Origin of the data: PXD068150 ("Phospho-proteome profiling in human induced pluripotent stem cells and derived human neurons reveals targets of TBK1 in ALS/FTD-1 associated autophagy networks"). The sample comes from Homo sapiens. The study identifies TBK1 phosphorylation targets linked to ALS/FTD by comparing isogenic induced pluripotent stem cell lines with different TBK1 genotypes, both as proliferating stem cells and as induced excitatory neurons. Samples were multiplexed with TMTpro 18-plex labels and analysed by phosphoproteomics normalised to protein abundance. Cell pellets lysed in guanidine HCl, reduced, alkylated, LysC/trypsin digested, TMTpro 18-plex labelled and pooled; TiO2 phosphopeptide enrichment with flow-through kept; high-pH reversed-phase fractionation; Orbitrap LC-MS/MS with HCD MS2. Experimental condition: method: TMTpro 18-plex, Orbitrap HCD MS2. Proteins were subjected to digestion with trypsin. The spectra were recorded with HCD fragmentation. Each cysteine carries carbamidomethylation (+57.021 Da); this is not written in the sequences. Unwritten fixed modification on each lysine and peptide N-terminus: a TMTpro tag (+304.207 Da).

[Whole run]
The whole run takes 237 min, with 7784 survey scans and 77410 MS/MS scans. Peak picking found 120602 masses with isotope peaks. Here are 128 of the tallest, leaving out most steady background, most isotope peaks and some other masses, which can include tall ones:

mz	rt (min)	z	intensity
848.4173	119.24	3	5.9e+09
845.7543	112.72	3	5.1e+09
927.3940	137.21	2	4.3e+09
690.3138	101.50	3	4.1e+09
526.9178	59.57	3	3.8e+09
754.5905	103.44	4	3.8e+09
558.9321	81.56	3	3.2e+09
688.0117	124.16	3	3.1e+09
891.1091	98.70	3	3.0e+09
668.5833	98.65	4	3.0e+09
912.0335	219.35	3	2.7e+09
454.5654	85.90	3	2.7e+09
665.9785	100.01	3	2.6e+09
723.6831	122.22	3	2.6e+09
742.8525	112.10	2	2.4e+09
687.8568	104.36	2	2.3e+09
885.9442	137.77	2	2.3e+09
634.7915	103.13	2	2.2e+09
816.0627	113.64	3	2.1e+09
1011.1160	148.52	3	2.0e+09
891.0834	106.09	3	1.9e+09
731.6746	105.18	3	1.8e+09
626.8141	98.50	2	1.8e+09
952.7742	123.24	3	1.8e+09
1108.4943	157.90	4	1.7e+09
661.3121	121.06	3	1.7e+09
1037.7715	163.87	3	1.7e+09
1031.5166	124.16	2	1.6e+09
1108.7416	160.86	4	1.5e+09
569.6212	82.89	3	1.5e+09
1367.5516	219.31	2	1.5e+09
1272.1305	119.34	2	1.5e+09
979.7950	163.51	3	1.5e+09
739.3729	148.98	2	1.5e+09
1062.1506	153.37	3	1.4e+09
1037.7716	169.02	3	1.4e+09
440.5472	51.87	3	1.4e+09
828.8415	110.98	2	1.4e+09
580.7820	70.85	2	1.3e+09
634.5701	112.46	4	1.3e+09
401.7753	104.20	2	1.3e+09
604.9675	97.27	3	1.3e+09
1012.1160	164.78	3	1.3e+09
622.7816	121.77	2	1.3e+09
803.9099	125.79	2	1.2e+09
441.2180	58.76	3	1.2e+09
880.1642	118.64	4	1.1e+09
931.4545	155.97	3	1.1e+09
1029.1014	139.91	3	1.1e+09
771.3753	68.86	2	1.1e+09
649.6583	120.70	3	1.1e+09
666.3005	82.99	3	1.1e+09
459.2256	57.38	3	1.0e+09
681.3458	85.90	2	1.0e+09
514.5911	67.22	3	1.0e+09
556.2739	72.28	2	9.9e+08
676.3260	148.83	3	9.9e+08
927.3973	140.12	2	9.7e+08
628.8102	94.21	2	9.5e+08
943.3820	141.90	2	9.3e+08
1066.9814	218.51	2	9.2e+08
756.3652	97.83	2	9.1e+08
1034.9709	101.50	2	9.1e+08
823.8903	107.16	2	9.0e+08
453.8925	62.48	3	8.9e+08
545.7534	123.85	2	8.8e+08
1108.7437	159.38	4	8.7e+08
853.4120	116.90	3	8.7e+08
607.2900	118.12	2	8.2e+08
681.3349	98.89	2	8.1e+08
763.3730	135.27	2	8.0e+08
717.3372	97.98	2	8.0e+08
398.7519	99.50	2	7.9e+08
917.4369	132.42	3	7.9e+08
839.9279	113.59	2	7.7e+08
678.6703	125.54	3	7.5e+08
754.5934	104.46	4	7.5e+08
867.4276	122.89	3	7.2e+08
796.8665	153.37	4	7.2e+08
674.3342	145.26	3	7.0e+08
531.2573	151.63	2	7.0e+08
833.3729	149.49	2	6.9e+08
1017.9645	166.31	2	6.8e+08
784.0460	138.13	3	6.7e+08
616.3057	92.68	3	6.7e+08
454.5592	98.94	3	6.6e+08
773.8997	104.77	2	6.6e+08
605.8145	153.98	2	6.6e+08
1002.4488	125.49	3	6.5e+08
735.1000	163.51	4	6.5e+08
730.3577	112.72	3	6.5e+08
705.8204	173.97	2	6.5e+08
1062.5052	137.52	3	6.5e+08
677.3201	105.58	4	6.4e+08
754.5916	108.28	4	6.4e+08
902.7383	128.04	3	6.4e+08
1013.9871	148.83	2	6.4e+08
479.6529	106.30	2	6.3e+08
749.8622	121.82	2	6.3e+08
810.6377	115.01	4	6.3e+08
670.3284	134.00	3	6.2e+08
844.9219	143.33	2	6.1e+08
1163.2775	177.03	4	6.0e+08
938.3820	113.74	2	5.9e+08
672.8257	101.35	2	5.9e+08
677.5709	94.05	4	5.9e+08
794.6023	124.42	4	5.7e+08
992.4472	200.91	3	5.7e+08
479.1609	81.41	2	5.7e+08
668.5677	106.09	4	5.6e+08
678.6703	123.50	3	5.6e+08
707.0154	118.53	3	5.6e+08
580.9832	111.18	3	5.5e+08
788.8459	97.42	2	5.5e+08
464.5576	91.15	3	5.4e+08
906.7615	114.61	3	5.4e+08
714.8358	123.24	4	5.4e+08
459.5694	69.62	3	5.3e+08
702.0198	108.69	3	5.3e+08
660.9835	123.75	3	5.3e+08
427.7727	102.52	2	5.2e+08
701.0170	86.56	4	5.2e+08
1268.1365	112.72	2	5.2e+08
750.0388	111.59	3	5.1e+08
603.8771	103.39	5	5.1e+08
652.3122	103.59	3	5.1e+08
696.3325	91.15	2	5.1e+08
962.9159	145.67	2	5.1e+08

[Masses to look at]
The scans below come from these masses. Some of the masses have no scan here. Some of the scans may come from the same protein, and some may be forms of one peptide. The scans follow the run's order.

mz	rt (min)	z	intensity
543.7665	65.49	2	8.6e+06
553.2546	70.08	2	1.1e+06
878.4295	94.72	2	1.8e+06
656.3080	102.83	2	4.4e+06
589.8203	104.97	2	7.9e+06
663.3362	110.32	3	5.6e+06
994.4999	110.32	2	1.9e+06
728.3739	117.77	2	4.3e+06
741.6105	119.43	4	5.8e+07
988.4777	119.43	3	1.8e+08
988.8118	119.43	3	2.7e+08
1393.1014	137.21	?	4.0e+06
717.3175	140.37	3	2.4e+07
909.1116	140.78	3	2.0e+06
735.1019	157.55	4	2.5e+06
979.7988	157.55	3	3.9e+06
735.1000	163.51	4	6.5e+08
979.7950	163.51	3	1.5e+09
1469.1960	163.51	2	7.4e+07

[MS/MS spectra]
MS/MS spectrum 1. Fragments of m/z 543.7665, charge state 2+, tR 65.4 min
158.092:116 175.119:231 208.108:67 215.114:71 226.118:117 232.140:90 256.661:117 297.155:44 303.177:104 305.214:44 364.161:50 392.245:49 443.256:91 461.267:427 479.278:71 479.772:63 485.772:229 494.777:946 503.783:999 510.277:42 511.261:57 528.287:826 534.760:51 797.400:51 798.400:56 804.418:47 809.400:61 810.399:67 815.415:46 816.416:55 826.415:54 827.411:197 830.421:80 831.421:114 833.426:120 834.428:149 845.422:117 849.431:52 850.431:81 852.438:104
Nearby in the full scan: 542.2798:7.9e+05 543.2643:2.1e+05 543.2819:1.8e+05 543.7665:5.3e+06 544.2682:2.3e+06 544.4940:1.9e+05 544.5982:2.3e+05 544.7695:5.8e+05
First choice: SS[Phospho]PQAGR
How sure: confident
Peaks accounted for:
| m/z | ion |
|---|---|
| 494.777 | precursor-H3PO4 2+ |
| 528.287 | y5 |
| 461.267 | b2-H3PO4 |
| 175.119 | y1 |
| 226.118 | internal-PQ |
| 158.092 | y1-NH3 |
| 303.177 | y3 |
| 232.140 | y2 |
| 215.114 | y2-NH3 |
| 511.261 | y5-NH3 |
| 534.760 | precursor-H2O 2+ |
| 392.245 | b1 |
| 297.155 | internal-PQA |
| 305.214 | whole tag |

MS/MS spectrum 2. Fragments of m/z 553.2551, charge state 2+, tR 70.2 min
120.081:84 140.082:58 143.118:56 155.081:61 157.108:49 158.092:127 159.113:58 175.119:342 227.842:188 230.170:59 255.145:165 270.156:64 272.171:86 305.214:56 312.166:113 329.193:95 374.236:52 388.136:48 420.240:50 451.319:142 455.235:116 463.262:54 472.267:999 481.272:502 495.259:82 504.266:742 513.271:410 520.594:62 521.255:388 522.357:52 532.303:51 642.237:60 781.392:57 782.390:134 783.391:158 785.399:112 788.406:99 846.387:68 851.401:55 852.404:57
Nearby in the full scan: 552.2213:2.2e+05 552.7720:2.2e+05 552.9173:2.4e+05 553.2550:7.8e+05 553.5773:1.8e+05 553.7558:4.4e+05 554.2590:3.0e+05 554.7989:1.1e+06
First choice: S[Phospho]SAM[Oxidation]GPR
How sure: likely
Next best: SS[Phospho]AM[Oxidation]GPR [unlikely]
Peaks accounted for under the best match:
| m/z | ion |
|---|---|
| 504.266 | precursor-H3PO4 2+ |
| 521.255 | precursor-CH4SO 2+ |
| 175.119 | y1 |
| 255.145 | y2-NH3 |
| 158.092 | y1-NH3 |
| 312.166 | y3-NH3 |
| 329.193 | y3 |
| 272.171 | y2 |
| 305.214 | whole tag |
| 532.303 | b3-H3PO4 |
| 157.108 | y1-H2O |

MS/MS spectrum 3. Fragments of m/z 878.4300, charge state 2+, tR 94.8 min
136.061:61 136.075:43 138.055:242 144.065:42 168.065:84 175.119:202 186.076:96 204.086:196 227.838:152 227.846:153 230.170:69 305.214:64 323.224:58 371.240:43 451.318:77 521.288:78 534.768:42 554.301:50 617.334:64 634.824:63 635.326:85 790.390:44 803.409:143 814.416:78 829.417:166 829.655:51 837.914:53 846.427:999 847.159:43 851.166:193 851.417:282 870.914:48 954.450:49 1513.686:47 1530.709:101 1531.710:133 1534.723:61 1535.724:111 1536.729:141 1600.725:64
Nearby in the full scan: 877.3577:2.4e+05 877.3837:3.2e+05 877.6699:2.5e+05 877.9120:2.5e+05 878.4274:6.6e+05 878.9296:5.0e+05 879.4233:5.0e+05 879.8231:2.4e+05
First choice: SEVNEM[Oxidation]ENNLTR
How sure: probable
Peaks accounted for:
| m/z | ion |
|---|---|
| 846.427 | b5-NH3 |
| 175.119 | y1 |
| 829.417 | y7-CH4SO |
| 521.288 | b2 |
| 305.214 | whole tag |
| 617.334 | y5 |
| 371.240 | y3-H2O |

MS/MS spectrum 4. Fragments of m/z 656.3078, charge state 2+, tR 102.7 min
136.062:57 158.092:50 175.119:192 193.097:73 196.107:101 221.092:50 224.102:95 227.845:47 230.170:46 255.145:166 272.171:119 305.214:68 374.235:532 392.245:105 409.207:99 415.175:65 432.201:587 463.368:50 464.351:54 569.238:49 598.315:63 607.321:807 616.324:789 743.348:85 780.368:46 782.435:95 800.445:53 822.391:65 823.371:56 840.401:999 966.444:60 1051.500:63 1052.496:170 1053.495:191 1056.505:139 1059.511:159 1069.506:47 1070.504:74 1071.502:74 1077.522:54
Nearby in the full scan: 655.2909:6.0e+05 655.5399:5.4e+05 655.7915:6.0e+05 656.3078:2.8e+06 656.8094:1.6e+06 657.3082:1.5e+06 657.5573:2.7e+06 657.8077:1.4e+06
First choice: S[Phospho]PPVDCPR
How sure: confident
Peaks accounted for:
| m/z | ion |
|---|---|
| 840.401 | y7 |
| 607.321 | precursor-H3PO4 2+ |
| 432.201 | y3 |
| 175.119 | y1 |
| 255.145 | y2-NH3 |
| 272.171 | y2 |
| 409.207 | internal-PPVD |
| 782.435 | b5-H3PO4 |
| 743.348 | y6 |
| 305.214 | whole tag |
| 822.391 | y7-H2O |
| 415.175 | y3-NH3 |
| 823.371 | y7-NH3 |
| 158.092 | y1-NH3 |
| 569.238 | internal-PPVDC |

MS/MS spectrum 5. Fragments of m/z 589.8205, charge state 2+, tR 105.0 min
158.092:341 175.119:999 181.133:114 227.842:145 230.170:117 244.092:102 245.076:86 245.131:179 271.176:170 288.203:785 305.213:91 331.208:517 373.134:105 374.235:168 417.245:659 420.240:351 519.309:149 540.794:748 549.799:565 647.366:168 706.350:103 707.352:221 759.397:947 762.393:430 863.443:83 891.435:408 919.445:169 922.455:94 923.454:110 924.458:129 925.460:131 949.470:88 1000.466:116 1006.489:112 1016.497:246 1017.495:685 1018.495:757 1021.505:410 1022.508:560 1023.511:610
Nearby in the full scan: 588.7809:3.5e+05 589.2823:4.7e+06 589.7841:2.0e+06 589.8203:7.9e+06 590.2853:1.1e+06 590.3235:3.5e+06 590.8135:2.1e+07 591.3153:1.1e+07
First choice: DVQDELR
How sure: confident
Peaks accounted for:
| m/z | ion |
|---|---|
| 175.119 | y1 |
| 759.397 | y6 |
| 288.203 | y2 |
| 417.245 | y3 |
| 762.393 | b4 |
| 891.435 | b5 |
| 420.240 | b1 |
| 158.092 | y1-NH3 |
| 271.176 | y2-NH3 |
| 647.366 | b3 |
| 519.309 | b2 |
| 373.134 | internal-QDE |
| 244.092 | internal-QD |
| 305.213 | whole tag |
| 245.076 | internal-DE |
| 863.443 | a5 |

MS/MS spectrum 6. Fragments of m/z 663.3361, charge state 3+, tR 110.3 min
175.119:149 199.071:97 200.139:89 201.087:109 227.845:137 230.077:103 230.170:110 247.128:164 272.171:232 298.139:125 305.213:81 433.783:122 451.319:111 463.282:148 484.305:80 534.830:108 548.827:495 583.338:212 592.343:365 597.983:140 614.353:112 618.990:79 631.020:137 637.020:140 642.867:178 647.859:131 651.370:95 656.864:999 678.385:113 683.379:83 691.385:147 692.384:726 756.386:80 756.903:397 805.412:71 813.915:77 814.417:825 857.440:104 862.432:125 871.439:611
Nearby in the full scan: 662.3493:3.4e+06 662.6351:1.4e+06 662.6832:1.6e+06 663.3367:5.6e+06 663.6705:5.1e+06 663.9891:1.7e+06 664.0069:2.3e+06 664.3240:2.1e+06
First choice: KETESEAEDNLD
How sure: confident
Peaks accounted for:
| m/z | ion |
|---|---|
| 656.864 | b6 2+ |
| 814.417 | b9 2+ |
| 692.384 | b7 2+ |
| 871.439 | b10 2+ |
| 548.827 | b4 2+ |
| 756.903 | b8 2+ |
| 592.343 | b5 2+ |
| 583.338 | b5-H2O 2+ |
| 247.128 | y2 |
| 647.859 | b6-H2O 2+ |
| 862.432 | b10-H2O 2+ |
| 433.783 | b2 2+ |
| 201.087 | internal-EA |
| 230.077 | internal-DN |
| 683.379 | b7-H2O 2+ |
| 305.213 | whole tag |
| 484.305 | b3 2+ |
| 805.412 | b9-H2O 2+ |

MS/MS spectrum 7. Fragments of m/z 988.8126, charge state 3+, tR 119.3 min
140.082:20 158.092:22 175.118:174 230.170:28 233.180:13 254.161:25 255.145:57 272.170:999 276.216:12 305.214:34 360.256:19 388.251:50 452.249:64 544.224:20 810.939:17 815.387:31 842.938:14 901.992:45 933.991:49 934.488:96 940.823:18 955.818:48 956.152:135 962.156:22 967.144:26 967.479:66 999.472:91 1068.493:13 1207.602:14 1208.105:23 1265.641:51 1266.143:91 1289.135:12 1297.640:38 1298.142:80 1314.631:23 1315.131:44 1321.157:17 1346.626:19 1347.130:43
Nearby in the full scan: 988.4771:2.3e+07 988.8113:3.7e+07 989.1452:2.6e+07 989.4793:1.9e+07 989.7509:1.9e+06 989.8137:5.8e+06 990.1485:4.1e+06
First choice: M[Oxidation]PTQSEEEKLS[Phospho]PSPTTEDPR with an M+1 precursor
How sure: probable
Peaks accounted for:
| m/z | ion |
|---|---|
| 272.170 | y2 |
| 175.118 | y1 |
| 956.152 | precursor-H3PO4 3+ isotope |
| 934.488 | b11-H3PO4 2+ isotope |
| 999.472 | y9 |
| 1298.142 | b18-H3PO4 2+ isotope |
| 967.479 | precursor-CH4SO 3+ isotope |
| 452.249 | b1 |
| 255.145 | y2-NH3 |
| 933.991 | b11-H3PO4 2+ |
| 955.818 | precursor-H3PO4 3+ |
| 1347.130 | b18 2+ isotope |
| 1297.640 | b18-H3PO4 2+ |
| 305.214 | whole tag |
| 815.387 | y7 |
| 967.144 | precursor-CH4SO 3+ |
| 254.161 | y2-H2O |
| 1208.105 | y19-H3PO4 2+ isotope |
| 158.092 | y1-NH3 |
| 544.224 | internal-PTTED |
| 1346.626 | b18 2+ |
| 1207.602 | y19-H3PO4 2+ |
| 842.938 | b9 2+ |
| 1068.493 | y10-H3PO4 |

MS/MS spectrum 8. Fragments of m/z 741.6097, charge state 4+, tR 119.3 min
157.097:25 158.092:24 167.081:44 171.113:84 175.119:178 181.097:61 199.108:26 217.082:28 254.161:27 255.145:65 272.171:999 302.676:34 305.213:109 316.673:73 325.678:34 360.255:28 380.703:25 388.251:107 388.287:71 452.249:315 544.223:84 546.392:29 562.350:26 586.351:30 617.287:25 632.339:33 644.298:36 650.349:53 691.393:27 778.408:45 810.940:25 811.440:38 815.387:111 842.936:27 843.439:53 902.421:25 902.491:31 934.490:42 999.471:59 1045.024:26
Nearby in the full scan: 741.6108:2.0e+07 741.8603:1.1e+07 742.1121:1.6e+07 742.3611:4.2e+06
First choice: M[Oxidation]PTQSEEEKLS[Phospho]PSPTTEDPR
How sure: probable
Peaks accounted for:
| m/z | ion |
|---|---|
| 272.171 | y2 |
| 452.249 | b1 |
| 175.119 | y1 |
| 815.387 | y7 |
| 305.213 | whole tag |
| 171.113 | internal-PT-CO |
| 544.223 | internal-PTTED |
| 255.145 | y2-NH3 |
| 181.097 | internal-PT-H2O |
| 999.471 | y9 |
| 650.349 | b3 |
| 843.439 | b9 2+ isotope |
| 778.408 | b4 |
| 632.339 | b3-H2O |
| 586.351 | b3-CH4SO |
| 546.392 | internal-KL |
| 217.082 | internal-SE |
| 254.161 | y2-H2O |
| 842.936 | b9 2+ |
| 691.393 | internal-EEK |
| 199.108 | internal-PT |
| 562.350 | internal-EK |
| 902.421 | y8 |
| 617.287 | y5 |
| 158.092 | y1-NH3 |

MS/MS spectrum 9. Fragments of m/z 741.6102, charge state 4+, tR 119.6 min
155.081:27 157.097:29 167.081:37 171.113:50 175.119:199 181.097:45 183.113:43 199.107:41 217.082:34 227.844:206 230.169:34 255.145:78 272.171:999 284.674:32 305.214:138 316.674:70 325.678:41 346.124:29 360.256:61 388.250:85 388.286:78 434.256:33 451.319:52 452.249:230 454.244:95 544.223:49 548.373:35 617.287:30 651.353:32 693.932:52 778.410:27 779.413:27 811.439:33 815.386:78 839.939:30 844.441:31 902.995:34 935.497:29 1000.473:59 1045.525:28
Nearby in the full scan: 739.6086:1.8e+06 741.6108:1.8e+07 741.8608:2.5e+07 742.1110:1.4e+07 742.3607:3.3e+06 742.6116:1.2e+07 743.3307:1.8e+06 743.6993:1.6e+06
First choice: M[Oxidation]PTQSEEEKLS[Phospho]PSPTTEDPR
How sure: possible
Next best: M[Oxidation]PTQSEEEKLSPS[Phospho]PTTEDPR [possible]
Peaks accounted for under the best match:
| m/z | ion |
|---|---|
| 272.171 | y2 |
| 452.249 | b1 |
| 175.119 | y1 |
| 305.214 | whole tag |
| 815.386 | y7 |
| 255.145 | y2-NH3 |
| 171.113 | internal-PT-CO |
| 544.223 | internal-PTTED |
| 181.097 | internal-PT-H2O |
| 199.107 | internal-PT |
| 217.082 | internal-SE |
| 617.287 | y5 |
| 346.124 | internal-SEE |
| 779.413 | b4 isotope |
| 778.410 | b4 |

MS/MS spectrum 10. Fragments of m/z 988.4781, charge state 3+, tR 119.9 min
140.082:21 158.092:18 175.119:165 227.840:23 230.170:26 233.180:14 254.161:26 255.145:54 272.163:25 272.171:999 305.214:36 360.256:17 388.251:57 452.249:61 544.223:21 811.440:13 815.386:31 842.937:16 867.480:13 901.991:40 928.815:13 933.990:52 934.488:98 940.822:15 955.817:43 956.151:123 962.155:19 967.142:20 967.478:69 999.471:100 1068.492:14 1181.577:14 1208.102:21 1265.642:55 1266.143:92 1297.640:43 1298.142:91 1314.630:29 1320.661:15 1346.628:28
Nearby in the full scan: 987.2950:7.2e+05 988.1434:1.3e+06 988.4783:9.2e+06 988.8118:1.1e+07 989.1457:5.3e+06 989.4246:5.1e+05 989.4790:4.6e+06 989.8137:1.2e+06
Same neutral mass as scan 8, in a different charge state. Shared peaks include scan 8's b1, b9 2+, y1, y2, y7 and y9.
First choice: M[Oxidation]PTQSEEEKLS[Phospho]PSPTTEDPR
How sure: probable
Peaks accounted for:
| m/z | ion |
|---|---|
| 272.171 | y2 |
| 175.119 | y1 |
| 956.151 | precursor-H3PO4 3+ isotope |
| 999.471 | y9 |
| 934.488 | b11-H3PO4 2+ isotope |
| 1298.142 | b18-H3PO4 2+ isotope |
| 452.249 | b1 |
| 255.145 | y2-NH3 |
| 933.990 | b11-H3PO4 2+ |
| 1297.640 | b18-H3PO4 2+ |
| 955.817 | precursor-H3PO4 3+ |
| 305.214 | whole tag |
| 815.386 | y7 |
| 1346.628 | b18 2+ |
| 254.161 | y2-H2O |
| 544.223 | internal-PTTED |
| 967.142 | precursor-CH4SO 3+ |
| 158.092 | y1-NH3 |
| 842.937 | b9 2+ |
| 1068.492 | y10-H3PO4 |
| 1181.577 | y11-H3PO4 |

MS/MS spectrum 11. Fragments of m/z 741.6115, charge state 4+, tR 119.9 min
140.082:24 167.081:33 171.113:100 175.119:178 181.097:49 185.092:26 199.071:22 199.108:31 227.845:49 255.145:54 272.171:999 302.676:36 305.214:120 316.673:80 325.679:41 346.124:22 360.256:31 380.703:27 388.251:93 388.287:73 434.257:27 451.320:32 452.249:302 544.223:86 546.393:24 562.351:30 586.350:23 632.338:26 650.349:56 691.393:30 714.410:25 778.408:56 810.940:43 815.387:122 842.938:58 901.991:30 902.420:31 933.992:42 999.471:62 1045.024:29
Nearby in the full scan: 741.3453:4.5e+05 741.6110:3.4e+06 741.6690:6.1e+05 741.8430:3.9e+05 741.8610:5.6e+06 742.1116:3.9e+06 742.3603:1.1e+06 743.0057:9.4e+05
The same neutral mass as scan 10, in a different charge state and at about the same time. The peaks in common include scan 10's b1, b9 2+, y1, y2, y7 and y9.
First choice: M[Oxidation]PTQSEEEKLS[Phospho]PSPTTEDPR
How sure: probable
Peaks accounted for:
| m/z | ion |
|---|---|
| 272.171 | y2 |
| 452.249 | b1 |
| 175.119 | y1 |
| 815.387 | y7 |
| 305.214 | whole tag |
| 171.113 | internal-PT-CO |
| 544.223 | internal-PTTED |
| 999.471 | y9 |
| 842.938 | b9 2+ |
| 778.408 | b4 |
| 650.349 | b3 |
| 255.145 | y2-NH3 |
| 181.097 | internal-PT-H2O |
| 933.992 | b11-H3PO4 2+ |
| 167.081 | internal-PS-H2O |
| 199.108 | internal-PT |
| 902.420 | y8 |
| 562.351 | internal-EK |
| 691.393 | internal-EEK |
| 185.092 | internal-PS |
| 632.338 | b3-H2O |
| 714.410 | b4-CH4SO |
| 546.393 | internal-KL |
| 586.350 | b3-CH4SO |
| 346.124 | internal-SEE |

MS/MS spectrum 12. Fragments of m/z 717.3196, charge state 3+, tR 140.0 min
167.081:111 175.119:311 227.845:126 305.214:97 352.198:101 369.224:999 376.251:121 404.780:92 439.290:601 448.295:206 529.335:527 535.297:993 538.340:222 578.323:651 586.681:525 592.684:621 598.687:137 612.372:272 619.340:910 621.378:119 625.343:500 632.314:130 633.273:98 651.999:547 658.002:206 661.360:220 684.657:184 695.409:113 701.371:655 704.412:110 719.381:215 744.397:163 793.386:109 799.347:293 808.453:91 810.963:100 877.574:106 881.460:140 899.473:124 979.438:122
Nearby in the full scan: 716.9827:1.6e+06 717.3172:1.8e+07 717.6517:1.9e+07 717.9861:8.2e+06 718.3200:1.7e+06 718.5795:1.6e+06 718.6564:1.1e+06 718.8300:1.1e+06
First choice: AKS[Phospho]PT[Phospho]PS[Phospho]PS[Phospho]PPR
How sure: confident
Peaks accounted for:
| m/z | ion |
|---|---|
| 369.224 | y3 |
| 535.297 | y5-H3PO4 |
| 578.323 | b5-H3PO4 2+ |
| 439.290 | b3-H3PO4 2+ |
| 175.119 | y1 |
| 799.347 | y7-H3PO4 |
| 684.657 | precursor-H3PO4 3+ |
| 376.251 | b1 |
| 877.574 | b3-H3PO4 |
| 352.198 | y3-NH3 |
| 633.273 | y5 |
| 305.214 | whole tag |
| 404.780 | b2 2+ |

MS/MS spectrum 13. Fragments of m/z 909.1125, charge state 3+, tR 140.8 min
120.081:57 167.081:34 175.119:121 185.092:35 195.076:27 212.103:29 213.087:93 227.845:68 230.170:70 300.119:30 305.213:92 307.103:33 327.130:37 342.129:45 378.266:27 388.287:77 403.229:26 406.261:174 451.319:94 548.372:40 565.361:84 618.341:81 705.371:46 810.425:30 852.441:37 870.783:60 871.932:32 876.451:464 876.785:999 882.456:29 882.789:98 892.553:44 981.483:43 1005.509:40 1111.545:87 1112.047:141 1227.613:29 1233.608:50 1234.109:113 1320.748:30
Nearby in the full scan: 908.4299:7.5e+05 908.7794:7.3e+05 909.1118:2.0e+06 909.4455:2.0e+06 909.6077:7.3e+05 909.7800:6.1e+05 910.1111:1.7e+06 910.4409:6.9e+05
First choice: TPDSFEES[Phospho]QGEEIGKVER
How sure: confident
Peaks accounted for:
| m/z | ion |
|---|---|
| 876.785 | precursor-H3PO4 3+ isotope |
| 876.451 | precursor-H3PO4 3+ |
| 406.261 | b1 |
| 1112.047 | y17-H3PO4 2+ isotope |
| 175.119 | y1 |
| 305.213 | whole tag |
| 1111.545 | y17-H3PO4 2+ |
| 618.341 | b3 |
| 120.081 | imm. F |
| 705.371 | b4 |
| 892.553 | y5 |
| 981.483 | b6 |
| 1005.509 | y15-H3PO4 2+ |
| 852.441 | b5 |
| 300.119 | internal-PDS |
| 1320.748 | y9 |
| 378.266 | a1 |
| 403.229 | y3 |

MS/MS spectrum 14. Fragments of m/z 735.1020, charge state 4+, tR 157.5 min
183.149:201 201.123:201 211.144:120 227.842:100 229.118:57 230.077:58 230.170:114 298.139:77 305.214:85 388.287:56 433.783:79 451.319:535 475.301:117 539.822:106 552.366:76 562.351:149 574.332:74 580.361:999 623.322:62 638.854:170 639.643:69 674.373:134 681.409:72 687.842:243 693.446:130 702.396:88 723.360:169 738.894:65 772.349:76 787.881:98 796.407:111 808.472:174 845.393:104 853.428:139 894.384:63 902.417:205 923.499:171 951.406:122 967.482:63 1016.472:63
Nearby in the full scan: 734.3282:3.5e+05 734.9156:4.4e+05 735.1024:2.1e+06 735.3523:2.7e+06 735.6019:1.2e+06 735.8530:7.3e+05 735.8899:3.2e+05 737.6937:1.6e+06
First choice: KET[Phospho]ES[Phospho]EAEDNLDDLEK
How sure: confident
Peaks accounted for:
| m/z | ion |
|---|---|
| 580.361 | y2 |
| 451.319 | y1 |
| 687.842 | b6-H3PO4 2+ |
| 902.417 | b10-H3PO4 2+ |
| 201.123 | internal-LD-CO |
| 808.472 | y4 |
| 923.499 | y5 |
| 723.360 | b7-H3PO4 2+ |
| 562.351 | y2-H2O |
| 693.446 | y3 |
| 951.406 | b10 2+ |
| 475.301 | b3-H3PO4 2+ |
| 539.822 | b4-H3PO4 2+ |
| 845.393 | b9-H3PO4 2+ |
| 787.881 | b8-H3PO4 2+ |
| 305.214 | whole tag |
| 433.783 | b2 2+ |
| 772.349 | b7 2+ |
| 894.384 | b9 2+ |
| 1016.472 | b12-H3PO4 2+ |
| 623.322 | b5-H3PO4 2+ |
| 230.077 | internal-DN |
| 229.118 | internal-LD |

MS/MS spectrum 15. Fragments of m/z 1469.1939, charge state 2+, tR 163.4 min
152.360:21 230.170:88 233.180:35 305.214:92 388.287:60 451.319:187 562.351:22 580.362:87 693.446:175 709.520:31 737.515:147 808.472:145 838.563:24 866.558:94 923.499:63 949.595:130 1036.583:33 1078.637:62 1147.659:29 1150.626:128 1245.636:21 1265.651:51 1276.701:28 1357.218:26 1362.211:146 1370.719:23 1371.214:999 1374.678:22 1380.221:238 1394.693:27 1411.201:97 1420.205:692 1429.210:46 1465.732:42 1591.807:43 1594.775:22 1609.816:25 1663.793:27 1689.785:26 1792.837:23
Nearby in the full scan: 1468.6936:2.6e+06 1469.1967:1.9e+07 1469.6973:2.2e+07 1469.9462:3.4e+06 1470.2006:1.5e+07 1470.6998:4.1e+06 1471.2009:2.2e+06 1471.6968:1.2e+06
Same neutral mass as scan 14, at another charge, but 6 min later. Recurring here: scan 14's y1, y2, y3, y4 and y5.
First choice: KET[Phospho]ES[Phospho]EAEDNLDDLEK
How sure: confident
Peaks accounted for:
| m/z | ion |
|---|---|
| 1420.205 | precursor-H3PO4 2+ |
| 451.319 | y1 |
| 693.446 | y3 |
| 737.515 | b1 |
| 808.472 | y4 |
| 949.595 | b3-H3PO4 |
| 1150.626 | y7 |
| 866.558 | b2 |
| 305.214 | whole tag |
| 580.362 | y2 |
| 923.499 | y5 |
| 1078.637 | b4-H3PO4 |
| 1265.651 | y8 |
| 1465.732 | y10 |
| 1036.583 | y6 |
| 709.520 | a1 |
| 1663.793 | y12-H3PO4 |
| 1394.693 | y9 |
| 1689.785 | b9-H3PO4 |
| 838.563 | a2 |
| 1792.837 | y13-H3PO4 |
| 1594.775 | y11 |
| 1374.678 | b6-H3PO4 |
| 562.351 | y2-H2O |
| 1245.636 | b5-H3PO4 |

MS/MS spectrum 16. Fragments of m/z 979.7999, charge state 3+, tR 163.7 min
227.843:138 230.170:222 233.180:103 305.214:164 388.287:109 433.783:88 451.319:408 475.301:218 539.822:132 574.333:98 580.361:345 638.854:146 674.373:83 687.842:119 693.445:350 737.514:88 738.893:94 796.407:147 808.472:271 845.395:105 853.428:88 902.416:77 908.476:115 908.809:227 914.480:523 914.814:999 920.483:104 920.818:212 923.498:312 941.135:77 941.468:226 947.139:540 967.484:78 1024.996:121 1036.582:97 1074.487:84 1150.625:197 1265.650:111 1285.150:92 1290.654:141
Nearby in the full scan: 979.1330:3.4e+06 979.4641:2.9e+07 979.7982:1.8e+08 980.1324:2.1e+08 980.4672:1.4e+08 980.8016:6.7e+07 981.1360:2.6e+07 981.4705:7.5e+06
Same neutral mass as scan 14, in a different charge state, but 6 min later. Recurring here: scan 14's b2 2+, y1, y2, y3, y4 and y5.
First choice: KET[Phospho]ES[Phospho]EAEDNLDDLEK
How sure: confident
Peaks accounted for:
| m/z | ion |
|---|---|
| 947.139 | precursor-H3PO4 3+ |
| 451.319 | y1 |
| 693.445 | y3 |
| 580.361 | y2 |
| 923.498 | y5 |
| 808.472 | y4 |
| 475.301 | b3-H3PO4 2+ |
| 1150.625 | y7 |
| 305.214 | whole tag |
| 539.822 | b4-H3PO4 2+ |
| 687.842 | b6-H3PO4 2+ |
| 1265.650 | y8 |
| 845.395 | b9-H3PO4 2+ |
| 1036.582 | y6 |
| 433.783 | b2 2+ |
| 737.514 | b1 |
| 902.416 | b10-H3PO4 2+ |

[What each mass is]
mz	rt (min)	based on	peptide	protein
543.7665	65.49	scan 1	SS[Phospho]PQAGR	CARMIL1 (or a close relative)
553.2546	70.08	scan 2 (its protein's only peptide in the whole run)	S[Phospho]SAM[Oxidation]GPR (site uncertain)	SH3BP5 (rests on one peptide)
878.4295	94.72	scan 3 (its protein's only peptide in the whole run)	SEVNEM[Oxidation]ENNLTR	TAB2 (rests on one peptide)
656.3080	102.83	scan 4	S[Phospho]PPVDCPR	CARMIL1
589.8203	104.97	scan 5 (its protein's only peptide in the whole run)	DVQDELR	SMC2 (rests on one peptide)
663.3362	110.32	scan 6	KETESEAEDNLD	SRRM1
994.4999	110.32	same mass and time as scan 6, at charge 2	KETESEAEDNLD	SRRM1
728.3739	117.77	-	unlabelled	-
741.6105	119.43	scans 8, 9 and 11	M[Oxidation]PTQSEEEKLS[Phospho]PSPTTEDPR	MTA3
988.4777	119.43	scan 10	M[Oxidation]PTQSEEEKLS[Phospho]PSPTTEDPR	MTA3
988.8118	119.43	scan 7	M[Oxidation]PTQSEEEKLS[Phospho]PSPTTEDPR with an M+1 precursor	MTA3
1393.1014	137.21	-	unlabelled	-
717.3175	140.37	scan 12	AKS[Phospho]PT[Phospho]PS[Phospho]PS[Phospho]PPR	SRRM1
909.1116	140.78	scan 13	TPDSFEES[Phospho]QGEEIGKVER	CARMIL1
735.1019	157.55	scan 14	KET[Phospho]ES[Phospho]EAEDNLDDLEK	SRRM1
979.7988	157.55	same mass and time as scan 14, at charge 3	KET[Phospho]ES[Phospho]EAEDNLDDLEK	SRRM1
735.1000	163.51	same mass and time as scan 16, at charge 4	KET[Phospho]ES[Phospho]EAEDNLDDLEK	SRRM1
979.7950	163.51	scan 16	KET[Phospho]ES[Phospho]EAEDNLDDLEK	SRRM1
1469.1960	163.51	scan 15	KET[Phospho]ES[Phospho]EAEDNLDDLEK	SRRM1

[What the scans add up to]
- Scans 1, 4 and 13: 3 peptides of F-actin-uncapping protein LRRC16A (CARMIL1, Q5VZK9). These scans cover residues 1101-1108, 1128-1145 and 1150-1156 of its 1371 residues. 1 of the peptides could also come from a close relative.
- Scans 6, 12, 14, 15 and 16: 3 peptides of Serine/arginine repetitive matrix protein 1 (SRRM1, Q8IYB3). These scans cover residues 789-800 and 870-885 of its 904 residues.